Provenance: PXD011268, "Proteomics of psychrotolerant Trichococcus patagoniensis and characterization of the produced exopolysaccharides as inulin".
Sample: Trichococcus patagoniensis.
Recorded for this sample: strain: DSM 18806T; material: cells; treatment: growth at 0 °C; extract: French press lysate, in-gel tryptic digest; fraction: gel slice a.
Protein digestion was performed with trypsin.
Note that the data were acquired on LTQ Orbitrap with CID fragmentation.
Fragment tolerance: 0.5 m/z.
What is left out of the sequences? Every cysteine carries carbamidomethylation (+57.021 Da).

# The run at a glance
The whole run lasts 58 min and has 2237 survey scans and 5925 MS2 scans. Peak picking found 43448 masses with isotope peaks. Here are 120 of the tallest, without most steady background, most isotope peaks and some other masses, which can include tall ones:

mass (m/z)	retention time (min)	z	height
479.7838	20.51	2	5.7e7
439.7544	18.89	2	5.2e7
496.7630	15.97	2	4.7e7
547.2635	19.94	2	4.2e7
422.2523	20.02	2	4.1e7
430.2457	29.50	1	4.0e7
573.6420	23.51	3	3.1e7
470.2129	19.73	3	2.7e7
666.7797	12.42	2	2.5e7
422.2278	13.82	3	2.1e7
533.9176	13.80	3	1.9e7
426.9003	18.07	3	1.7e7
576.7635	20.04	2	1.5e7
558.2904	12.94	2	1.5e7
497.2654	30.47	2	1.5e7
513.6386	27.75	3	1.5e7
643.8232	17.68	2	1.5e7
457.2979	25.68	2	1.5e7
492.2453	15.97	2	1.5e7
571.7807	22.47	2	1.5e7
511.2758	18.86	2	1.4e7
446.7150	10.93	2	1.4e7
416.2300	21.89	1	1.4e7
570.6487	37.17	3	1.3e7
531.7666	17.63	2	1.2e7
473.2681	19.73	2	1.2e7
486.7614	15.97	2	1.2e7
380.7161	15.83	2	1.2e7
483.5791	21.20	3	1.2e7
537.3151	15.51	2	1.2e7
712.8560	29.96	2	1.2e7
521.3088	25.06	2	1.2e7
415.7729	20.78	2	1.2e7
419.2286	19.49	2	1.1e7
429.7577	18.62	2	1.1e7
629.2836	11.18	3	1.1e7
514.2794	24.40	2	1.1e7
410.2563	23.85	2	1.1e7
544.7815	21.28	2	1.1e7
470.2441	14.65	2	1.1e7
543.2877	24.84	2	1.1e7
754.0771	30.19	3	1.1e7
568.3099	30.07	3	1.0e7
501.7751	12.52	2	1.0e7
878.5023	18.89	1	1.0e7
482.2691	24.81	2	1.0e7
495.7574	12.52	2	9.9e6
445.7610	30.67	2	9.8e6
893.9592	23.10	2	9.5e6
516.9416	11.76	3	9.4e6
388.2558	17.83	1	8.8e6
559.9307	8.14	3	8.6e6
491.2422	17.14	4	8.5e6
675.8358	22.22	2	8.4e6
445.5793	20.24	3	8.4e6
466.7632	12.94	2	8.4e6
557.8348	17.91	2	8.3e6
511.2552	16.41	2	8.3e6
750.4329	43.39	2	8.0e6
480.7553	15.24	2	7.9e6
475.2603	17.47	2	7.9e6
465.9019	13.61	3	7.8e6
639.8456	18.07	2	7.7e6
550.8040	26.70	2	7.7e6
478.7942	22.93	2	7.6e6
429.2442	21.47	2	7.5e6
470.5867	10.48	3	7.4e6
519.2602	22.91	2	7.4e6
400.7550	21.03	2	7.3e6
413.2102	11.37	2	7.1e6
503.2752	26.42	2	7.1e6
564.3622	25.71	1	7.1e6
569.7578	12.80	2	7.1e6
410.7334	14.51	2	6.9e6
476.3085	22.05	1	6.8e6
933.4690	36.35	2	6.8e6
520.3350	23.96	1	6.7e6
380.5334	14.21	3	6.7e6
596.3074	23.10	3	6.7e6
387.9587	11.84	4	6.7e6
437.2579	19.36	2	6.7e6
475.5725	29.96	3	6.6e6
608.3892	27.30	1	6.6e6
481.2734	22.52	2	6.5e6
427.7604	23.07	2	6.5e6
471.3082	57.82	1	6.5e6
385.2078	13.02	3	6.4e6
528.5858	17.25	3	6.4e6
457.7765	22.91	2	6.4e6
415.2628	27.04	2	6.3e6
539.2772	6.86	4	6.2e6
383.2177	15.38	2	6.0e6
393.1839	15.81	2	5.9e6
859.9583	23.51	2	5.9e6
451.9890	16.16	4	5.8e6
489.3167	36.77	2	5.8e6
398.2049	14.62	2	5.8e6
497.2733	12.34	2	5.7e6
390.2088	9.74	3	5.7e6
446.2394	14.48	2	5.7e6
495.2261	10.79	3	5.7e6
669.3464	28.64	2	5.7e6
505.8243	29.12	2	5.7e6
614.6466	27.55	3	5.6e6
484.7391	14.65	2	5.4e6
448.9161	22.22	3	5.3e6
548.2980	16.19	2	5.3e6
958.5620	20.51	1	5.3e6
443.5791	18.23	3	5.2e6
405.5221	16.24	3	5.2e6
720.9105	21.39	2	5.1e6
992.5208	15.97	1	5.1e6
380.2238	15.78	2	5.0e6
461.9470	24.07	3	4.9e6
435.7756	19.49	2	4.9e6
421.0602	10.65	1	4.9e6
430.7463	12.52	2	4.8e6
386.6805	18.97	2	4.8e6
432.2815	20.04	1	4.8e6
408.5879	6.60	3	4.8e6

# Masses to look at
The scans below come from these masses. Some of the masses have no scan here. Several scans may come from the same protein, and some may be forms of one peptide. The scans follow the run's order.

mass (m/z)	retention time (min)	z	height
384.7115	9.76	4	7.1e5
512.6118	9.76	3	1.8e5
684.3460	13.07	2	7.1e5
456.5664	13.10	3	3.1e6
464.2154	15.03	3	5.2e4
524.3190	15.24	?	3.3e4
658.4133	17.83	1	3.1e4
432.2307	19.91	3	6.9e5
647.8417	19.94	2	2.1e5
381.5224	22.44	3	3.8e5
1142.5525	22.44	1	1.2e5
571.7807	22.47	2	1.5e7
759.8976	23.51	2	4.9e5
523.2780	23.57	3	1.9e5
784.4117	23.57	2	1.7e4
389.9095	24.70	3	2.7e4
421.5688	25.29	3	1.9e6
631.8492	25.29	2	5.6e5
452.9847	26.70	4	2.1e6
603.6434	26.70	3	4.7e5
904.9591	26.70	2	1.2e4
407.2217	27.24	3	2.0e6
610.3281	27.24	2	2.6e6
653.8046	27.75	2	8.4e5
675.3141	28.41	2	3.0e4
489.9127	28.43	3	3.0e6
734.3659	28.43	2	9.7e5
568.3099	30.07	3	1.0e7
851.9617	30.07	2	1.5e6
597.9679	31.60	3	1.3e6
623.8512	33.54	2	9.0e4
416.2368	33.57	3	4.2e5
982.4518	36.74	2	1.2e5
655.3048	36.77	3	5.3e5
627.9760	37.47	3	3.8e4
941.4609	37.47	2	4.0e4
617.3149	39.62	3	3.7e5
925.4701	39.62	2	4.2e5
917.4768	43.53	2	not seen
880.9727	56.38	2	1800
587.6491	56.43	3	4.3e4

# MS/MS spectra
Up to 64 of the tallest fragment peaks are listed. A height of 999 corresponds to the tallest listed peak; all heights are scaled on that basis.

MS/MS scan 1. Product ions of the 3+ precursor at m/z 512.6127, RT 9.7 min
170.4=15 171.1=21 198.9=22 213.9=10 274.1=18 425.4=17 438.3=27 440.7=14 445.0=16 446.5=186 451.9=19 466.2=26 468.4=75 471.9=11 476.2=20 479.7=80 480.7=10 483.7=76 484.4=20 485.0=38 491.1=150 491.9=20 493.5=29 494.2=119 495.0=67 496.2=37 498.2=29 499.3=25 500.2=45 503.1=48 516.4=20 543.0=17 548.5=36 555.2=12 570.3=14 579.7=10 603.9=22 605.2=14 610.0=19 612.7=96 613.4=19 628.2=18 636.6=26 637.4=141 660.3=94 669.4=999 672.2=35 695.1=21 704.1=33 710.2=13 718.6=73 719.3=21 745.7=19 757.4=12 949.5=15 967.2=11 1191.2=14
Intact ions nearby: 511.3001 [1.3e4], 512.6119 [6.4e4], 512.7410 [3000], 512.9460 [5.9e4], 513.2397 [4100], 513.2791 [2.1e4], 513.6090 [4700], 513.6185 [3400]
Sequences that fit:
  VVLEEKKPM(ox)M(ox)TAK, probability 99%
Ion assignments: a2 171.1 | y11+++ 446.5 | y4 466.2 | y12+++ 479.7 | y8++ 483.7 | y9++ 548.5 | y10-H2O++ 603.9 | y10++ 612.7 | b11++ or y11-H2O++ 660.3 | y11++ 669.4

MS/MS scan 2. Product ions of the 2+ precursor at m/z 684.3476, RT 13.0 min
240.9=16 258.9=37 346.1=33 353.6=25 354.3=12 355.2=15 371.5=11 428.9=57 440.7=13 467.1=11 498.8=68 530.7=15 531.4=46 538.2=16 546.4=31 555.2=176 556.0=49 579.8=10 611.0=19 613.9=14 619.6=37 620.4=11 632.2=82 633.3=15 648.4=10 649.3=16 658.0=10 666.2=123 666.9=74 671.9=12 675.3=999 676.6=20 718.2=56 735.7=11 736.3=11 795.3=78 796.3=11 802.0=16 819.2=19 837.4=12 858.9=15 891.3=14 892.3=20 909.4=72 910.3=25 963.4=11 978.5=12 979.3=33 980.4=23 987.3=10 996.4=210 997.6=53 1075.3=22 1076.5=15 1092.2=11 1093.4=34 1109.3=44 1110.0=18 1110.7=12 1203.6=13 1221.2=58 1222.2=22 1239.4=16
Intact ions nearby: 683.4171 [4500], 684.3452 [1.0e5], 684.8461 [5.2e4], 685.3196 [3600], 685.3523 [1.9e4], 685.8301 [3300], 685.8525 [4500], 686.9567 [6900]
Sequences that fit:
  EEISNYTGKAQK, probability 99%
Ion assignments: b2 258.9 | y3 346.1 | y9++ 498.8 | y5 531.4 | y10-H2O++ 546.4 | b5-H2O or y10++ 555.2 | y11++ 619.6 | y6 632.2 | y6 iso1 633.3 | precursor-H2O++ 675.3 | b6-H2O 718.2 | y7 795.3 | y7 iso1 796.3 | y8 909.4 | y8 iso1 910.3 | y9-NH3 979.3 | y9-NH3 iso1 980.4 | y9 996.4 | y9 iso1 997.6 | b10-H2O 1075.3 | b10 1093.4

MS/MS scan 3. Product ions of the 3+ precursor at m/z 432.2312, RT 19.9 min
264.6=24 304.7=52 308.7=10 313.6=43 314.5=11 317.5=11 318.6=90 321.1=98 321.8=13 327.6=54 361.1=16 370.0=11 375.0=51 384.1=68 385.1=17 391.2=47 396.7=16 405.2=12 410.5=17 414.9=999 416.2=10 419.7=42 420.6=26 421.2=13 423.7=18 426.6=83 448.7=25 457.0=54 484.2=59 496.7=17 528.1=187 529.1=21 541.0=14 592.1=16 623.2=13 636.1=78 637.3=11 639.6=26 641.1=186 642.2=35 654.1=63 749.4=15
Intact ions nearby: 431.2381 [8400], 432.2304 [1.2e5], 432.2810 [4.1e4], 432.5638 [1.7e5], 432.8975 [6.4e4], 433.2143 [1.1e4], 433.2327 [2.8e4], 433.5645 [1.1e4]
Sequences that fit:
  EKLSPVLAM(diox)M(ox)K, probability 35%
Ion assignments: y4++ 264.6 | b6-H2O++ 318.6 | y5++ 321.1 | b6++ 327.6 | b7++ 384.1 | y3 457.0 | y4 528.1 | y4 iso1 529.1 | y5 641.1 | y5 iso1 642.2 | b6 654.1

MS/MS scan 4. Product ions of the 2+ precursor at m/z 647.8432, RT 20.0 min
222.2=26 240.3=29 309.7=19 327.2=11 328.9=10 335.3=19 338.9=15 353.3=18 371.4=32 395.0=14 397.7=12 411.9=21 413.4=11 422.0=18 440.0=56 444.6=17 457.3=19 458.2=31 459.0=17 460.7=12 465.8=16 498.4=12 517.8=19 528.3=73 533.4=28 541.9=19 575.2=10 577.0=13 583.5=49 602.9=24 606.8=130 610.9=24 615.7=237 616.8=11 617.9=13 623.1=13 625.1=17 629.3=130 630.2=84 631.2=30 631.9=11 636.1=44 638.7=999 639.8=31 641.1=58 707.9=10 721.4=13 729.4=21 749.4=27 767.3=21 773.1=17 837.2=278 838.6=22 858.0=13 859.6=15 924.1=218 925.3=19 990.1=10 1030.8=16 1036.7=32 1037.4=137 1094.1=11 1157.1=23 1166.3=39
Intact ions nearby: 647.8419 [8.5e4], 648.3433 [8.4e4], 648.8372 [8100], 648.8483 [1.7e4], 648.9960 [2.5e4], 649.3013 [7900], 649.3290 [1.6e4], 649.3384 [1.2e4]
Sequences that fit:
  EKLSPVLAM(ox)M(diox)K, probability 90%
Ion assignments: b4 458.2 | y4 528.3 | y10++ 583.5 | b6-H2O 636.1 | precursor-H2O++ 638.7 | y5 641.1 | b7-H2O 749.4 | b7 767.3 | y7 837.2 | b8 838.6 | y8 924.1 | y9 1037.4

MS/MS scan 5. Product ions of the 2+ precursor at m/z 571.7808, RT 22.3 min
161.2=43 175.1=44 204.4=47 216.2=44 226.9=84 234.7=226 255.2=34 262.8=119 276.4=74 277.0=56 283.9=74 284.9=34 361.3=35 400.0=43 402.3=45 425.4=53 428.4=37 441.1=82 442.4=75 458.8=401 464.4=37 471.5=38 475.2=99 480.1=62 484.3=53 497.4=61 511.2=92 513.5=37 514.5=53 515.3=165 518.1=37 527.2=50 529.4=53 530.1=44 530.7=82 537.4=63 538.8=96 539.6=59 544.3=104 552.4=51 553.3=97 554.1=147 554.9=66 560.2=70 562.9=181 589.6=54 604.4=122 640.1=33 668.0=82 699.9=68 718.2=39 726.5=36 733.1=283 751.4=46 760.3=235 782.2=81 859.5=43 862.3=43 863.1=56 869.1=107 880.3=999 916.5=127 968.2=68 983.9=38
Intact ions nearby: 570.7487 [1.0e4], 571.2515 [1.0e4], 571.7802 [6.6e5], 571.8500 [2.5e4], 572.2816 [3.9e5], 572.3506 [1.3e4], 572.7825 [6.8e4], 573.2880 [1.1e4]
Sequences that fit:
  VYFEENSVR, probability 99%
Ion assignments: y1 175.1 | b2 262.8 | y4 475.2 | b4 538.8 | precursor-H2O++ 562.9 | a5 640.1 | b5 668.0 | y6 733.1 | b6 782.2 | y7-H2O 862.3 | b7 869.1 | y7 880.3 | b8 968.2

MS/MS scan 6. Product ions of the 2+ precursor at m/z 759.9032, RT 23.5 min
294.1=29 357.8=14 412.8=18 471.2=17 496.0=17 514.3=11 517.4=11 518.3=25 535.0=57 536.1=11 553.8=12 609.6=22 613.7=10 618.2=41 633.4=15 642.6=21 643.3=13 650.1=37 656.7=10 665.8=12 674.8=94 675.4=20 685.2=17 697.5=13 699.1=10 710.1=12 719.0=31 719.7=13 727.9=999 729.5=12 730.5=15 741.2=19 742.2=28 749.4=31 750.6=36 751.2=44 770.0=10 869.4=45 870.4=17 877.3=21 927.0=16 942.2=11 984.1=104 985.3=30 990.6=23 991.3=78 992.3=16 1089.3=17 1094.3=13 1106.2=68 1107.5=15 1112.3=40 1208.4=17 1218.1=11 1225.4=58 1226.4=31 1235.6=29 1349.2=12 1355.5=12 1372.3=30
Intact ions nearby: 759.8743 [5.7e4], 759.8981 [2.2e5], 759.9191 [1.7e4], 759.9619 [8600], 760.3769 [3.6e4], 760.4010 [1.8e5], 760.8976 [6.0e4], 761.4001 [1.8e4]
Sequences that fit:
  GIIEDNKVDQIM(ox)K, probability 99%
Ion assignments: y2 294.1 | y4 535.0 | y4 iso1 536.1 | y10++ 618.2 | y5 650.1 | y11++ 674.8 | a7 742.2 | b8 869.4 | b8 iso1 870.4 | y7 877.3 | b9 984.1 | b9 iso1 985.3 | y8 991.3 | y8 iso1 992.3 | y9 1106.2 | b10 1112.3 | b11 1225.4 | b11 iso1 1226.4 | b12 1372.3

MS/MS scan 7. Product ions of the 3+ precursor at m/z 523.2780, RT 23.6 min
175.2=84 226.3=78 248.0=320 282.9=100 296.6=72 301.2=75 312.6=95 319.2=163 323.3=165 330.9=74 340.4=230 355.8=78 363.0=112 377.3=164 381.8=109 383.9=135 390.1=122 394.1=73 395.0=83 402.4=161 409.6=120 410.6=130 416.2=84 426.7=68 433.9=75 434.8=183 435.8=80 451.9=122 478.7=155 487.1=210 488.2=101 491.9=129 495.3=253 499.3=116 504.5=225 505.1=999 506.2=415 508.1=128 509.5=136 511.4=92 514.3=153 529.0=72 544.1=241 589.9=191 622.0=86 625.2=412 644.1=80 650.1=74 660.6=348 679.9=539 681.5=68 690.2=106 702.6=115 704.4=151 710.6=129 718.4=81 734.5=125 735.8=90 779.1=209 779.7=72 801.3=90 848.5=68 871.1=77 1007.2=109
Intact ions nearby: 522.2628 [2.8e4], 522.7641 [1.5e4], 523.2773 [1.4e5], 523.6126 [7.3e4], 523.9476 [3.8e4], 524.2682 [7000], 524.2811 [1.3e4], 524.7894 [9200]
Sequences that fit:
  CSAATAKVVYDAAIK, probability 99%
Ion assignments: b2 248.0 | b4 or y7++ 390.1 | b8++ 395.0 | b6-H2O 544.1 | y11++ 589.9 | y12++ 625.2 | y13++ 660.6 | y6 679.9 | b7 690.2 | y14++ 704.4

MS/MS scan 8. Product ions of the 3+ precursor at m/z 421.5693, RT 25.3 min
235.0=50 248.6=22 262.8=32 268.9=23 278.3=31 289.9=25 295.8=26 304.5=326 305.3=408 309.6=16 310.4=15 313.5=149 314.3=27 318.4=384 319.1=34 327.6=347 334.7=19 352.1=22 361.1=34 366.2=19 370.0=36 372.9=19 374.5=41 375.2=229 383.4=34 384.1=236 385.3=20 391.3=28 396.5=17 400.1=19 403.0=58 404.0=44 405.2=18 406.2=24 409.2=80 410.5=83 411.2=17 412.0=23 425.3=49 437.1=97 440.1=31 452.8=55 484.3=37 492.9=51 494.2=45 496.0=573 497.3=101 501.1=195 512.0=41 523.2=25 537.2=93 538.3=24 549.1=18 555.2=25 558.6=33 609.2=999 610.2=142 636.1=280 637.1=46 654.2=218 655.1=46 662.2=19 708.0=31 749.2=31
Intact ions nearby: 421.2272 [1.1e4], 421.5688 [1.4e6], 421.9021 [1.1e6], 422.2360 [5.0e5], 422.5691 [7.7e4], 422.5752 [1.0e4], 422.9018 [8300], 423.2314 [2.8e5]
Sequences that fit:
  EKLSPVLAM(ox)MK, probability 85%
  EKLSPVLAMM(ox)K, probability 15%
The site of the modification is ambiguous.
Ion assignments, assuming the first: y5++ 305.3 | b6++ 327.6 | b7-H2O++ 375.2 | b7++ 384.1 | b4-H2O 440.1 | y4 496.0 | b5-H2O 537.2 | b5-H2O iso1 538.3 | b5 555.2 | y5 609.2 | y5 iso1 610.2 | b6 654.2 | b6 iso1 655.1

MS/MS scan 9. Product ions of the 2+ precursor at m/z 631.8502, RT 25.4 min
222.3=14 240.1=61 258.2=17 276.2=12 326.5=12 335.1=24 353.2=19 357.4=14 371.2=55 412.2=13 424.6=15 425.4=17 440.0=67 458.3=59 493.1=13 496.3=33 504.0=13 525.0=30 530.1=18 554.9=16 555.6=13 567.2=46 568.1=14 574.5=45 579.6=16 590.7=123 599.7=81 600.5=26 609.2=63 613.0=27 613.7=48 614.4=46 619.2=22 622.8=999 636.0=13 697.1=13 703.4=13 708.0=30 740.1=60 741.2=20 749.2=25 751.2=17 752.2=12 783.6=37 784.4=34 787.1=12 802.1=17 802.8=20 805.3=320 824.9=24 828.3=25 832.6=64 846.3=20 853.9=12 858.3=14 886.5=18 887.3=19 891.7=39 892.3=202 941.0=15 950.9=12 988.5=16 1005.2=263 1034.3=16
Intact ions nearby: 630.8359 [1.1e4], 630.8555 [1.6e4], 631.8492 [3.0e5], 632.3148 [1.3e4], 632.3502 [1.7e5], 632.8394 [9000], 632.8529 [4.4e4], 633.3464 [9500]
Compared with scan 4, the neutral mass is about 31.99 Da lighter. Shared peaks include scan 4's b4. Shifted by that mass: that scan's y4 to 496.3, y5 to 609.2, y7 to 805.3, y8 to 892.3, y9 to 1005.2.
Sequences that fit:
  EKLSPVLAM(ox)MK, probability 55%
  EKLSPVLAMM(ox)K, probability 45%
The site of the modification is ambiguous.
Ion assignments, assuming the first: b2-H2O 240.1 | b3 371.2 | b4 458.3 | y4 496.3 | y10++ 567.2 | y5 609.2 | precursor-H2O++ 622.8 | y7 805.3 | y8 892.3 | y9 1005.2

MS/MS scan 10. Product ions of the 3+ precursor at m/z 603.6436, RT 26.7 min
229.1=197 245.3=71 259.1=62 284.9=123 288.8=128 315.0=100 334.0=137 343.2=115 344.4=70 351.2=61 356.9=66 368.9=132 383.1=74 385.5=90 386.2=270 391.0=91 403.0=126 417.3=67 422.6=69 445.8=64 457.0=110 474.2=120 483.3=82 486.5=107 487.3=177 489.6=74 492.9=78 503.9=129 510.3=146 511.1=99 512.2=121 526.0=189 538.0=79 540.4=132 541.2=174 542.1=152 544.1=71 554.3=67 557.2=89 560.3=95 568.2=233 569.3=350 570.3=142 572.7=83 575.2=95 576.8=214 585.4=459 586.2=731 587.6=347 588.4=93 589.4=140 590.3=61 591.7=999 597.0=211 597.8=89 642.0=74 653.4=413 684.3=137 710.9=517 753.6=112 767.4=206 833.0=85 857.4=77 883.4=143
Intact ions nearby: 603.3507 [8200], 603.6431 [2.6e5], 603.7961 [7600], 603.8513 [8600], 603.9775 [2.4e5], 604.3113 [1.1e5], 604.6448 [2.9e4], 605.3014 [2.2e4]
Sequences that fit:
  QM(ox)LDLGGLGHSASLHTR, probability 99%
Ion assignments: y8-H2O++ 445.8 | y9++ 483.3 | b4-NH3 487.3 | y15+++ or b15+++ 512.2 | b11-H2O++ 554.3 | y11++ 568.2 | y12++ 597.0 | y13++ 653.4 | y6 684.3 | y14++ 710.9 | y15++ or b15++ 767.4

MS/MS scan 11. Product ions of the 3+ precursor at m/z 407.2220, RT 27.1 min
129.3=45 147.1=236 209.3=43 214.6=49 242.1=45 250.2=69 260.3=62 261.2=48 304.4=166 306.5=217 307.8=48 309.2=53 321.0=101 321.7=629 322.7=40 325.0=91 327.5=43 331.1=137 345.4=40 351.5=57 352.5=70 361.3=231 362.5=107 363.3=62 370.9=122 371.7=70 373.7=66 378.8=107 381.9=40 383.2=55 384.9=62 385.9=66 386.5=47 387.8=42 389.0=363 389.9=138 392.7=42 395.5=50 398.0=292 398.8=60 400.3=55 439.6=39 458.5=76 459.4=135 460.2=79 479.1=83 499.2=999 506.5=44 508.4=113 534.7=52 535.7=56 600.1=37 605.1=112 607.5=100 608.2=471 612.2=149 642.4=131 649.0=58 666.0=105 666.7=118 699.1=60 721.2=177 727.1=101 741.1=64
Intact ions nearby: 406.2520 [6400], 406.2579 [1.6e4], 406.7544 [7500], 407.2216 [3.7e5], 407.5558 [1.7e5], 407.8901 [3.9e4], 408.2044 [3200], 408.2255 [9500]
Sequences that fit:
  RNDLIEQFGK, probability 99%
Ion assignments: y1 147.1 | y5++ 304.4 | b5++ 306.5 | y6++ 361.3 | y4 479.1 | b4 499.2 | y5 608.2 | b5 612.2 | y6 721.2

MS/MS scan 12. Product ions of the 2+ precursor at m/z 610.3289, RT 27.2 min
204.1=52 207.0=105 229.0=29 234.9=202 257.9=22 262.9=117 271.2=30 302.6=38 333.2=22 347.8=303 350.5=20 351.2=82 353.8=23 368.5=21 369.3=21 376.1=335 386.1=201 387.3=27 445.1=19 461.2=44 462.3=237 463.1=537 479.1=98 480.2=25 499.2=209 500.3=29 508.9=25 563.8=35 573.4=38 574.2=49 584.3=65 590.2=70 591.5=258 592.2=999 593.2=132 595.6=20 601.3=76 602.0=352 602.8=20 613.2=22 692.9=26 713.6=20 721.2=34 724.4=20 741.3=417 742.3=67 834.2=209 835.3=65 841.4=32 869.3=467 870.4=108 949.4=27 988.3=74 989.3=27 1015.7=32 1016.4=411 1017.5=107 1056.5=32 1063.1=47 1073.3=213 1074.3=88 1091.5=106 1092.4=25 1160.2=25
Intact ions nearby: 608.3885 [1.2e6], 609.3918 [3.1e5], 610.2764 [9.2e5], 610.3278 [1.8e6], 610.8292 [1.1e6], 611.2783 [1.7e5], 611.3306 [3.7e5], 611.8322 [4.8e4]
Same neutral mass as scan 11, in a different charge state and at about the same time. The peaks in common include scan 11's b4, y4 and y6.
Sequences that fit:
  RNDLIEQFGK, probability 99%
Ion assignments: y2 204.1 | b2 271.2 | y3-H2O 333.2 | y3 351.2 | b3 386.1 | b3 iso1 387.3 | y4-H2O 461.2 | y4 479.1 | y4 iso1 480.2 | b4 499.2 | b4 iso1 500.3 | a5 584.3 | y5-H2O 590.2 | precursor-H2O++ 601.3 | y6 721.2 | b6-NH3 724.4 | b6 741.3 | b6 iso1 742.3 | y7 834.2 | y7 iso1 835.3 | a7 841.4 | b7 869.3 | b7 iso1 870.4 | y8 949.4 | b8 1016.4 | b8 iso1 1017.5 | b9-NH3 1056.5 | b9 1073.3 | b9 iso1 1074.3

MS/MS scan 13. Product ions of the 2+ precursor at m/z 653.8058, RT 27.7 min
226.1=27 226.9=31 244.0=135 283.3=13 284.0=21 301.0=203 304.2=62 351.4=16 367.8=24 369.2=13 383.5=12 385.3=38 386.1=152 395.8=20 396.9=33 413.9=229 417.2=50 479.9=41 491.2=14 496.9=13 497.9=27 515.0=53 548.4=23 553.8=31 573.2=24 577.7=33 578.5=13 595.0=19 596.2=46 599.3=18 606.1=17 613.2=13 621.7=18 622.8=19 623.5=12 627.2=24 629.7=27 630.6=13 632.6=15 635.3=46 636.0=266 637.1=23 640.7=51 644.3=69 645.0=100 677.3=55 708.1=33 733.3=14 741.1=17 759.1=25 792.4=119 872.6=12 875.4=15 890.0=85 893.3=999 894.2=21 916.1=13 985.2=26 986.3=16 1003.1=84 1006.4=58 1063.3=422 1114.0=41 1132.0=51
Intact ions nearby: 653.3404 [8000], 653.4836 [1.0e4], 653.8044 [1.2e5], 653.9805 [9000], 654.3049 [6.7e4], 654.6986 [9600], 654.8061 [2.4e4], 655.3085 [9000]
Sequences that fit:
  DQGITDEMLER, probability 99%
Ion assignments: b2-H2O 226.1 | b2-NH3 226.9 | b2 244.0 | b3-NH3 284.0 | b3 301.0 | y2 304.2 | a4 386.1 | b4 413.9 | y3 417.2 | b5 515.0 | y4 548.4 | y10++ 596.2 | precursor-H2O++ 645.0 | y5 677.3 | b7 759.1 | y6 792.4 | b8 890.0 | y7 893.3 | y7 iso1 894.2 | b9 1003.1 | y8 1006.4 | y9 1063.3

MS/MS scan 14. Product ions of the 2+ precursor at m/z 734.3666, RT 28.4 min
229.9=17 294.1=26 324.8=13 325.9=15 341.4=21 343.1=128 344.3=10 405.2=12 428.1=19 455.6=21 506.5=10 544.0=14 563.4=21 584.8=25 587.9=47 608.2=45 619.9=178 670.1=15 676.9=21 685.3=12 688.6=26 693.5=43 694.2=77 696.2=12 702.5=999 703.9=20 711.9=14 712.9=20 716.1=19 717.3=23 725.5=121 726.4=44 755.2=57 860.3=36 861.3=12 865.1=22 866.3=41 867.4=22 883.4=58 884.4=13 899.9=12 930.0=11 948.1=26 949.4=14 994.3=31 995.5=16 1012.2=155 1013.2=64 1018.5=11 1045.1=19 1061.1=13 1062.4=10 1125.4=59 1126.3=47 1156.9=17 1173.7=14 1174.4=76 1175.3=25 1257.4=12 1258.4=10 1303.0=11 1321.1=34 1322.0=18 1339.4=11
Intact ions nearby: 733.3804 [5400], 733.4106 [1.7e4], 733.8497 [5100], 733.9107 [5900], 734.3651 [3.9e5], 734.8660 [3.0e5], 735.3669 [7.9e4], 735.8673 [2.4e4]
Sequences that fit:
  NDLIEQFGKEM(ox)K, probability 99%
Ion assignments: y2 294.1 | b3 343.1 | y9++ 563.4 | y5 608.2 | y10++ 619.9 | precursor-H2O++ 725.5 | y6 755.2 | b7 860.3 | b7 iso1 861.3 | y7-NH3 866.3 | y7-NH3 iso1 867.4 | y7 883.4 | y7 iso1 884.4 | y8-H2O 994.3 | y8 1012.2 | y8 iso1 1013.2 | y9 1125.4 | y9 iso1 1126.3 | b10 1174.4 | b10 iso1 1175.3

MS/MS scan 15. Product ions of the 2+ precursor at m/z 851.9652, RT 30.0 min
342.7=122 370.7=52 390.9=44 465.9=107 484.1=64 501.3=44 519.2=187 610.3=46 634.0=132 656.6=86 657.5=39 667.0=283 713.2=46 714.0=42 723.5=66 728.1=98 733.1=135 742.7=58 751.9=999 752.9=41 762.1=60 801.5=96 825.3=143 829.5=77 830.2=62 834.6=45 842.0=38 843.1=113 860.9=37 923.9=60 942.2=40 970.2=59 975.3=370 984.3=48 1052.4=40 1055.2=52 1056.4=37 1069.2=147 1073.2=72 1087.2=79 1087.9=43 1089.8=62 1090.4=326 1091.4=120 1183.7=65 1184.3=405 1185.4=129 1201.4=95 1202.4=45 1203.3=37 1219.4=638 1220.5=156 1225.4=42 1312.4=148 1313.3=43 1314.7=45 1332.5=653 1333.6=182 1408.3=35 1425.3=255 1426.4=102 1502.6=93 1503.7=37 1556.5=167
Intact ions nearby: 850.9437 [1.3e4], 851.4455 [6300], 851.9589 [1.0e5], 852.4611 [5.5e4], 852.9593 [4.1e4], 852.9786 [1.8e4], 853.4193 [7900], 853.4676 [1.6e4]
Sequences that fit:
  TVGIIEDNKVDQIMK, probability 99%
Ion assignments: y3 390.9 | b5-H2O 465.9 | b5 484.1 | y4 519.2 | y10++ 610.3 | y5 634.0 | b12++ 656.6 | y11++ 667.0 | b7 728.1 | y6 733.1 | y13++ 751.9 | y14++ 801.5 | b8 842.0 | a9 942.2 | b9 970.2 | y8 975.3 | b10-NH3 1052.4 | b10 1069.2 | y9-NH3 1073.2 | y9 1090.4 | y9 iso1 1091.4 | b11 1184.3 | b11 iso1 1185.4 | y10-H2O 1201.4 | y10 1219.4 | y10 iso1 1220.5 | b12 1312.4 | b12 iso1 1313.3 | y11 1332.5 | y11 iso1 1333.6 | b13 1425.3 | b13 iso1 1426.4 | y13 1502.6 | y13 iso1 1503.7 | b14 1556.5

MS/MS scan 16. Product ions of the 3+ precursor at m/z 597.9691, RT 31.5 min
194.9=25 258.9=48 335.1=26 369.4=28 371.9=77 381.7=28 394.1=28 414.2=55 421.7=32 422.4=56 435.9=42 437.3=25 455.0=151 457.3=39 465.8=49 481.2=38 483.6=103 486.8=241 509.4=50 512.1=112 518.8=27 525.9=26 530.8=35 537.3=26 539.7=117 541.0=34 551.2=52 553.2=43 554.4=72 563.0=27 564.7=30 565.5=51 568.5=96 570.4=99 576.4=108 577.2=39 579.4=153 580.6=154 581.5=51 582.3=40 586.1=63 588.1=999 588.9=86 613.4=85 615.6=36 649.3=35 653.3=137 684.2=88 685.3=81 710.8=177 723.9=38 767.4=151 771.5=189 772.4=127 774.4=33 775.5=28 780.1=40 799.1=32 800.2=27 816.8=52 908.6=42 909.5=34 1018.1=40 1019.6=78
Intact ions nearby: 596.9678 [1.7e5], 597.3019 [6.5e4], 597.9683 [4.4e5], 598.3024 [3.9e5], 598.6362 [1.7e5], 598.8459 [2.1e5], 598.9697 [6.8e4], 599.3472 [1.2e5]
Relative to scan 10, the neutral mass is about 17.02 Da lighter. Recurring here: that scan's y6, y9++, y11++, y13++ and y14++.
Sequences that fit:
  (pyro)-QM(ox)LDLGGLGHSASLHTR, probability 99%
Ion assignments: b3 371.9 | b8++ 414.2 | y8++ 455.0 | y9++ 483.6 | b4 486.8 | y15+++ 512.1 | y10++ 539.7 | y11++ 568.5 | y12-H2O++ or y12-NH3++ 588.1 | y13++ 653.3 | y6 684.2 | y14++ 710.8 | y15++ 767.4 | y7 771.5

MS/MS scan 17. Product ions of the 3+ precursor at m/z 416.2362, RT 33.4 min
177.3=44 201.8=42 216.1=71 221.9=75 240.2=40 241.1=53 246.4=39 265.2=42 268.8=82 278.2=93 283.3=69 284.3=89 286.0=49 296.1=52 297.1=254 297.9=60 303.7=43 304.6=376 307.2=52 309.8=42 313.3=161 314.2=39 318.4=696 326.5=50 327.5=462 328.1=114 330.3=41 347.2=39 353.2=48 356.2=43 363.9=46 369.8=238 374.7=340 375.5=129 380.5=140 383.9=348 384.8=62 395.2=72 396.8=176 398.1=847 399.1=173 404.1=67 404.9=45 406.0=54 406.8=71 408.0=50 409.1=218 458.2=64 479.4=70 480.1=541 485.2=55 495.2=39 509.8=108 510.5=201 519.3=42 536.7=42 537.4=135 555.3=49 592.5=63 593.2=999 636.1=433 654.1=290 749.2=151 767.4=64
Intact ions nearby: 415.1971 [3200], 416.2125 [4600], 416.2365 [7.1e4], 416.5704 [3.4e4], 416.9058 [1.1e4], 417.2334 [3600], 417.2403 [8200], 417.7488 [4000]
Compared with scan 8, the neutral mass is about 16.00 Da lighter. The peaks in common include that scan's b5, b6++ and b7++. Shifted by that mass, divided by the ion's charge: scan 8's y4 to 480.1, y5 to 593.2, y5++ to 297.1.
Sequences that fit:
  EKLSPVLAMMK, probability 99%
Ion assignments: b5++ or y2 278.2 | y5++ 297.1 | b6++ 327.5 | b7++ 383.9 | y7++ 395.2 | y3 409.1 | b4 458.2 | y4 480.1 | b9++ 485.2 | y9++ 495.2 | b5 555.3 | y5 593.2 | b7 767.4

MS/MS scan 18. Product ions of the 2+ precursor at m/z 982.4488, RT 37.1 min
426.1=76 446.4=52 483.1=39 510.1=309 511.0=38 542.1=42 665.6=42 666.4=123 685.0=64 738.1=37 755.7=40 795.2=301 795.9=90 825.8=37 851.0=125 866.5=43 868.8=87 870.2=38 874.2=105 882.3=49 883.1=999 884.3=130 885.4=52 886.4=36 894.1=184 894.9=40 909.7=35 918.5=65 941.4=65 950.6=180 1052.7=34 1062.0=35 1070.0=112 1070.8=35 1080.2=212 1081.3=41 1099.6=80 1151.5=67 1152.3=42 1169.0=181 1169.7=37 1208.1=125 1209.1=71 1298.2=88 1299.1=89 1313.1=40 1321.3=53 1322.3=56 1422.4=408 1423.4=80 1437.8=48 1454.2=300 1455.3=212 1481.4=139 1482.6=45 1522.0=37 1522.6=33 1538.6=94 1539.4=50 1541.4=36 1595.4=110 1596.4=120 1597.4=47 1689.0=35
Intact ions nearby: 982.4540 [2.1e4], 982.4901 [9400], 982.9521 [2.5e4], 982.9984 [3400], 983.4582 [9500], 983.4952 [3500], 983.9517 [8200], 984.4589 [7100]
Sequences that fit:
  AGAPADCIQWVEGVSM(ox)EK, probability 99%
Ion assignments: b6 483.1 | y4 510.1 | y4 iso1 511.0 | b8-H2O 738.1 | y7 795.2 | y15++ 883.1 | y8 894.1 | b10 1070.0 | b10 iso1 1070.8 | y9 1080.2 | y9 iso1 1081.3 | b11-H2O 1151.5 | y10 1208.1 | y10 iso1 1209.1 | b12 1298.2 | b12 iso1 1299.1 | y11 1321.3 | b14 1454.2 | b14 iso1 1455.3 | y12 1481.4 | y12 iso1 1482.6 | b15 1541.4 | y13 1596.4 | y13 iso1 1597.4

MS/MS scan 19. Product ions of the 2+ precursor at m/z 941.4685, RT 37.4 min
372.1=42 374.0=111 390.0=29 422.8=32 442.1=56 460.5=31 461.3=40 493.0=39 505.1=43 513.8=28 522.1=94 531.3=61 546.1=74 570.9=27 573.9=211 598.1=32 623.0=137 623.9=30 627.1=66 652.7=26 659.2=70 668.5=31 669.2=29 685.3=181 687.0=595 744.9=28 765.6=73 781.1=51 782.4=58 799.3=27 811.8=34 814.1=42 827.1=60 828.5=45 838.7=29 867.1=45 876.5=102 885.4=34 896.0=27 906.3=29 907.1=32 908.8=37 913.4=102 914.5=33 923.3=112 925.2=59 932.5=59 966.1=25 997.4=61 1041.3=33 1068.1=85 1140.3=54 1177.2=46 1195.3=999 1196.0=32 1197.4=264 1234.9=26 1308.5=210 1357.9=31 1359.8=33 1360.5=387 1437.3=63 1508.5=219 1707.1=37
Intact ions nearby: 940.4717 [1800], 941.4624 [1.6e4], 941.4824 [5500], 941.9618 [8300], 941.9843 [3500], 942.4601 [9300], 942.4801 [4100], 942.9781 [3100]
Sequences that fit:
  M(ox)LIAELPGVGAEYPM(diox)SR, probability 85%
Ion assignments: b3 374.0 | y4-NH3 505.1 | y4 522.1 | a5 546.1 | b5 573.9 | y11++ 598.1 | a6 659.2 | y5 685.3 | b6 687.0 | y6 814.1 | y7-H2O 867.1 | b9-NH3 923.3 | y8-NH3 925.2 | b10 997.4 | y9 1041.3 | b11 1068.1 | y11-H2O 1177.2 | y11 1195.3 | b12 1197.4 | y12 1308.5 | b13 1360.5 | y13 1437.3 | y14 1508.5

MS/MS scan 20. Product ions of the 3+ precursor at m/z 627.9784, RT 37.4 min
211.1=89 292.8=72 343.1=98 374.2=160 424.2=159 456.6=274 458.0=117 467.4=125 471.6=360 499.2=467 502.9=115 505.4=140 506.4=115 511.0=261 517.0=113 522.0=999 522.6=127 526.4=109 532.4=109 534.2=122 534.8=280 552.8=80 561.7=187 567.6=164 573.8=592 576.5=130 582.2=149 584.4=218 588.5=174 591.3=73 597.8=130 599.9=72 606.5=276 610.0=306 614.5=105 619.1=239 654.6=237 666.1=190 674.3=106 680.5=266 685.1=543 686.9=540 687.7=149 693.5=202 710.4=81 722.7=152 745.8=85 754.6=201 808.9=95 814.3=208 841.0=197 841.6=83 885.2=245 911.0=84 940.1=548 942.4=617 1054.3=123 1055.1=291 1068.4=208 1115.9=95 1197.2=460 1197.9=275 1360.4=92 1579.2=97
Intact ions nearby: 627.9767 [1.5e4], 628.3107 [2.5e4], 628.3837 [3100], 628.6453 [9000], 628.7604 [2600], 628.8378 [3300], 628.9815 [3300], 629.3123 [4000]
Same neutral mass as scan 19, at another charge and at about the same time. The peaks in common include that scan's b3, b11, b12, b13, y4, y5 and y6.
Sequences that fit:
  M(ox)LIAELPGVGAEYPM(diox)SR, probability 85%
Ion assignments: y5++ 343.1 | b3 374.2 | y8++ 471.6 | b10++ 499.2 | y4 522.0 | b11++ 534.8 | y12++ 654.6 | y5 685.1 | y13-H2O++ 710.4 | y14-H2O++ 745.8 | y14++ 754.6 | y6 814.3 | y7 885.2 | b9 940.1 | y8 942.4 | b11 1068.4 | b12 1197.2 | b13 1360.4

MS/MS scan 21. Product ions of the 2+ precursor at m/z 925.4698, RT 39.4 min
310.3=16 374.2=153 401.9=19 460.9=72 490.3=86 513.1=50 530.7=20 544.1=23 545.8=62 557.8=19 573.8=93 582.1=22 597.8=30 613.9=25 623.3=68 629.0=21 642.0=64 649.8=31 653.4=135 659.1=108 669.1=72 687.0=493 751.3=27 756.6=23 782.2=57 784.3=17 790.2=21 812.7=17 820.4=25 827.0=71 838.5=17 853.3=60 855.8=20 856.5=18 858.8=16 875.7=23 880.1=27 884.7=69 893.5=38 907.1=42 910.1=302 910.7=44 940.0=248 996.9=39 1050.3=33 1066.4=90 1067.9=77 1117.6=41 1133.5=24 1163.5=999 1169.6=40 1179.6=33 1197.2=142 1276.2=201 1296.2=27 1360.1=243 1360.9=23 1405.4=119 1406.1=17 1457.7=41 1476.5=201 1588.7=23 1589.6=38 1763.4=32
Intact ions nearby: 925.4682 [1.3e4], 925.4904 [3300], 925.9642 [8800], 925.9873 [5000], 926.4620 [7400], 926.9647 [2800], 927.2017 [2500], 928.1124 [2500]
Relative to scan 20, the neutral mass is about 31.99 Da lighter. Shared peaks include that scan's b3 and b12. Moved by the same mass: scan 20's y4 to 490.3, y5 to 653.4, y6 to 782.2, y7 to 853.3, y8 to 910.1.
Sequences that fit:
  M(ox)LIAELPGVGAEYPMSR, probability 99%
Ion assignments: b3 374.2 | y4 490.3 | y11++ 582.1 | y5 653.4 | a6 659.1 | b6-H2O 669.1 | b6 687.0 | y6 782.2 | b7 784.3 | y7 853.3 | y8 910.1 | b11-H2O 1050.3 | y10 1066.4 | y11 1163.5 | b12-H2O 1179.6 | b12 1197.2 | y12 1276.2 | y13 1405.4 | b14 1457.7 | y14 1476.5 | b15 1588.7 | y15 1589.6

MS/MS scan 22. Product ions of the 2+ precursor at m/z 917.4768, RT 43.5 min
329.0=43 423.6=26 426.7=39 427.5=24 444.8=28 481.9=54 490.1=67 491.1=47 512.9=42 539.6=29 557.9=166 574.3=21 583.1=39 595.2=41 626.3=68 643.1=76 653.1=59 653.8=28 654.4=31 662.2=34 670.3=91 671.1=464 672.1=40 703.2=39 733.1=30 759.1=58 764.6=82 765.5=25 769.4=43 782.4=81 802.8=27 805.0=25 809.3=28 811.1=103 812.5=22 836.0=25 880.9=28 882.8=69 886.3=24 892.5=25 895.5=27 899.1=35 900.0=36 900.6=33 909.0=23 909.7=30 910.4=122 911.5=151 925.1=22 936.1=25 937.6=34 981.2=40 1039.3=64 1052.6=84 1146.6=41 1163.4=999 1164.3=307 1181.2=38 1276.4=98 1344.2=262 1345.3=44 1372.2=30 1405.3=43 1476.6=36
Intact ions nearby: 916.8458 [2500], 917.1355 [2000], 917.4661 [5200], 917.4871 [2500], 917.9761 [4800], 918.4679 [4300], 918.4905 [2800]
Against scan 21, the neutral mass is about 15.99 Da lighter. Shared peaks include scan 21's y4, y5, y6, y8, y11, y12 and y14. Shifted by that mass: scan 21's b6 to 671.1.
Sequences that fit:
  MLIAELPGVGAEYPMSR, probability 99%
Ion assignments: y4 490.1 | b5 557.9 | y5 653.1 | b6 671.1 | b6 iso1 672.1 | y13++ 703.2 | y6 782.4 | y8 910.4 | b11 1052.6 | y11 1163.4 | y11 iso1 1164.3 | y12 1276.4 | y14 1476.6

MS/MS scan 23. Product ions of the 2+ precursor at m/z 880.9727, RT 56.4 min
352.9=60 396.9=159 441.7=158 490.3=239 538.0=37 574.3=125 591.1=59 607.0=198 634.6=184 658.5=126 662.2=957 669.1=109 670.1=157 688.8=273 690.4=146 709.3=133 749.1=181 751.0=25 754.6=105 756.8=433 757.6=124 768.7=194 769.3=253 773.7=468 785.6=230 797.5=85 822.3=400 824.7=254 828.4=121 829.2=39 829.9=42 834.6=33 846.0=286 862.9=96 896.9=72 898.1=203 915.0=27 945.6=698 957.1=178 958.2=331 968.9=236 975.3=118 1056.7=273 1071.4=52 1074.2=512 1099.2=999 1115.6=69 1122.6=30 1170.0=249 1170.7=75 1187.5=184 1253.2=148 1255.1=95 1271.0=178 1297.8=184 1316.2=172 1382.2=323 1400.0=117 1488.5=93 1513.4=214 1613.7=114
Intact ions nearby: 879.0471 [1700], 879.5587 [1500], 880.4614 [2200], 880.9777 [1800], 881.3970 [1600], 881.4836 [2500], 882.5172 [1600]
Sequences that fit:
  GNTTAELVEALATEITK, probability 99%
Ion assignments: y4 490.3 | y10++ 538.0 | y5 591.1 | y6 662.2 | b7-H2O 669.1 | b7-NH3 670.1 | b8-NH3 769.3 | b9-NH3 898.1 | y9-NH3 or a10 958.2 | y9 975.3 | a11 1071.4 | y10 1074.2 | b11 1099.2 | y11 1187.5 | y14 1488.5 | b15 1513.4

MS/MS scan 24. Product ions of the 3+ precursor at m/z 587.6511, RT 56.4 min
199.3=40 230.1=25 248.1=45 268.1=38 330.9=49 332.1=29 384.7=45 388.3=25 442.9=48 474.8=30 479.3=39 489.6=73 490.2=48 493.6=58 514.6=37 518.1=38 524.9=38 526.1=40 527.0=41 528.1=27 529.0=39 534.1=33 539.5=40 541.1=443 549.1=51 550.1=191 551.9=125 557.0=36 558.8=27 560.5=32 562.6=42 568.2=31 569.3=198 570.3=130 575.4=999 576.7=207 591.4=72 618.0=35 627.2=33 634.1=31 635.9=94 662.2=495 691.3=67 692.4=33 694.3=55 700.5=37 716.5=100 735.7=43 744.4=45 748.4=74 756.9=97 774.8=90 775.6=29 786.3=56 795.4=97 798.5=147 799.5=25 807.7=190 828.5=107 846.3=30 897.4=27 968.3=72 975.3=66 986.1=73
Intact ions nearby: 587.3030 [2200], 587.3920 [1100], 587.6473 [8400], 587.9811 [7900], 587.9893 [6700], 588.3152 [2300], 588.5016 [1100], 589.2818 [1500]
The same neutral mass as scan 23, in a different charge state and at about the same time. Shared peaks include that scan's y4, y6 and y9.
Sequences that fit:
  GNTTAELVEALATEITK, probability 99%
Ion assignments: y2 248.1 | y4 490.2 | b11-H2O++ 541.1 | b11++ 550.1 | b12-H2O++ 576.7 | y6 662.2 | y13++ 694.3 | y15++ 795.4 | b16++ 807.7 | y8 846.3 | y9 975.3

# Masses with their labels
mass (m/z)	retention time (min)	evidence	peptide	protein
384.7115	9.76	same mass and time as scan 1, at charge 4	VVLEEKKPM(ox)M(ox)TAK	Aldehyde-alcohol dehydrogenase (A0A2T5I843)
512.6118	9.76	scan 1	VVLEEKKPM(ox)M(ox)TAK	Aldehyde-alcohol dehydrogenase (A0A2T5I843)
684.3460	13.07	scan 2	EEISNYTGKAQK	Aldehyde-alcohol dehydrogenase (A0A2T5I843)
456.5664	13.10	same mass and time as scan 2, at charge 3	EEISNYTGKAQK	Aldehyde-alcohol dehydrogenase (A0A2T5I843)
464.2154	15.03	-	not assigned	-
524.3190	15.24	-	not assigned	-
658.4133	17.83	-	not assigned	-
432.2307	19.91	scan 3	EKLSPVLAM(diox)M(ox)K (only a guess)	Aldehyde-alcohol dehydrogenase (A0A2T5I843), if the peptide is right
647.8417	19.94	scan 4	EKLSPVLAM(ox)M(diox)K	Aldehyde-alcohol dehydrogenase (A0A2T5I843)
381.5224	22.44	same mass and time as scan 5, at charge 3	VYFEENSVR	Aldehyde-alcohol dehydrogenase (A0A2T5I843)
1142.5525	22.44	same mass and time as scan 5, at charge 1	VYFEENSVR	Aldehyde-alcohol dehydrogenase (A0A2T5I843)
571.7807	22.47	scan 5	VYFEENSVR	Aldehyde-alcohol dehydrogenase (A0A2T5I843)
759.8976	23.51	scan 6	GIIEDNKVDQIM(ox)K	Aldehyde-alcohol dehydrogenase (A0A2T5I843)
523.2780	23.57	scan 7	CSAATAKVVYDAAIK	Aldehyde-alcohol dehydrogenase (A0A2T5I843)
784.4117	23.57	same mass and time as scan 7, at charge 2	CSAATAKVVYDAAIK	Aldehyde-alcohol dehydrogenase (A0A2T5I843)
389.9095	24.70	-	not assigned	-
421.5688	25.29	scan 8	EKLSPVLAM(ox)MK (site uncertain)	Aldehyde-alcohol dehydrogenase (A0A2T5I843)
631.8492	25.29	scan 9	EKLSPVLAM(ox)MK (site uncertain)	Aldehyde-alcohol dehydrogenase (A0A2T5I843)
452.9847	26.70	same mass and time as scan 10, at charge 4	QM(ox)LDLGGLGHSASLHTR	Aldehyde-alcohol dehydrogenase (A0A2T5I843)
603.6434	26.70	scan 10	QM(ox)LDLGGLGHSASLHTR	Aldehyde-alcohol dehydrogenase (A0A2T5I843)
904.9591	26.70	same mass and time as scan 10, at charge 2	QM(ox)LDLGGLGHSASLHTR	Aldehyde-alcohol dehydrogenase (A0A2T5I843)
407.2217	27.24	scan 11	RNDLIEQFGK	Aldehyde-alcohol dehydrogenase (A0A2T5I843)
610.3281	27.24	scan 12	RNDLIEQFGK	Aldehyde-alcohol dehydrogenase (A0A2T5I843)
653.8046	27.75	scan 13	DQGITDEMLER	Aldehyde-alcohol dehydrogenase (A0A2T5I843)
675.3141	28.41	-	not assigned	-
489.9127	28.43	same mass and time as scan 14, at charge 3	NDLIEQFGKEM(ox)K	Aldehyde-alcohol dehydrogenase (A0A2T5I843)
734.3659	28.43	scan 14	NDLIEQFGKEM(ox)K	Aldehyde-alcohol dehydrogenase (A0A2T5I843)
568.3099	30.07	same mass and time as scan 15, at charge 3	TVGIIEDNKVDQIMK	Aldehyde-alcohol dehydrogenase (A0A2T5I843)
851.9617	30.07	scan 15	TVGIIEDNKVDQIMK	Aldehyde-alcohol dehydrogenase (A0A2T5I843)
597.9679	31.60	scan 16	(pyro)-QM(ox)LDLGGLGHSASLHTR	Aldehyde-alcohol dehydrogenase (A0A2T5I843)
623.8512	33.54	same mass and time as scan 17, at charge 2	EKLSPVLAMMK	Aldehyde-alcohol dehydrogenase (A0A2T5I843)
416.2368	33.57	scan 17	EKLSPVLAMMK	Aldehyde-alcohol dehydrogenase (A0A2T5I843)
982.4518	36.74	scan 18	AGAPADCIQWVEGVSM(ox)EK	Aldehyde-alcohol dehydrogenase (A0A2T5I843)
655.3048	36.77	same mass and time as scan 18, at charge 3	AGAPADCIQWVEGVSM(ox)EK	Aldehyde-alcohol dehydrogenase (A0A2T5I843)
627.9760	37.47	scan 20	M(ox)LIAELPGVGAEYPM(diox)SR	Aldehyde-alcohol dehydrogenase (A0A2T5I843)
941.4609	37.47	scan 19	M(ox)LIAELPGVGAEYPM(diox)SR	Aldehyde-alcohol dehydrogenase (A0A2T5I843)
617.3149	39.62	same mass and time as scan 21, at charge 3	M(ox)LIAELPGVGAEYPMSR	Aldehyde-alcohol dehydrogenase (A0A2T5I843)
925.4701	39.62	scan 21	M(ox)LIAELPGVGAEYPMSR	Aldehyde-alcohol dehydrogenase (A0A2T5I843)
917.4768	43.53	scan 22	MLIAELPGVGAEYPMSR	Aldehyde-alcohol dehydrogenase (A0A2T5I843)
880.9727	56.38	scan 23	GNTTAELVEALATEITK	Aldehyde-alcohol dehydrogenase (A0A2T5I843)
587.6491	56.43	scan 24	GNTTAELVEALATEITK	Aldehyde-alcohol dehydrogenase (A0A2T5I843)

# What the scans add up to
- Scans 1, 2, 4, 5, 6, 7, 8, 9, 10, 11, 12, 13, 14, 15, 16, 17, 18, 19, 20, 21, 22, 23 and 24: 14 peptides of Aldehyde-alcohol dehydrogenase (C8U37_1337, A0A2T5I843). These scans cover residues 6-30, 97-111, 157-189, 332-359, 372-401, 470-478, 791-807 and 820-830 of its 867 residues. Scan 3 may belong here too.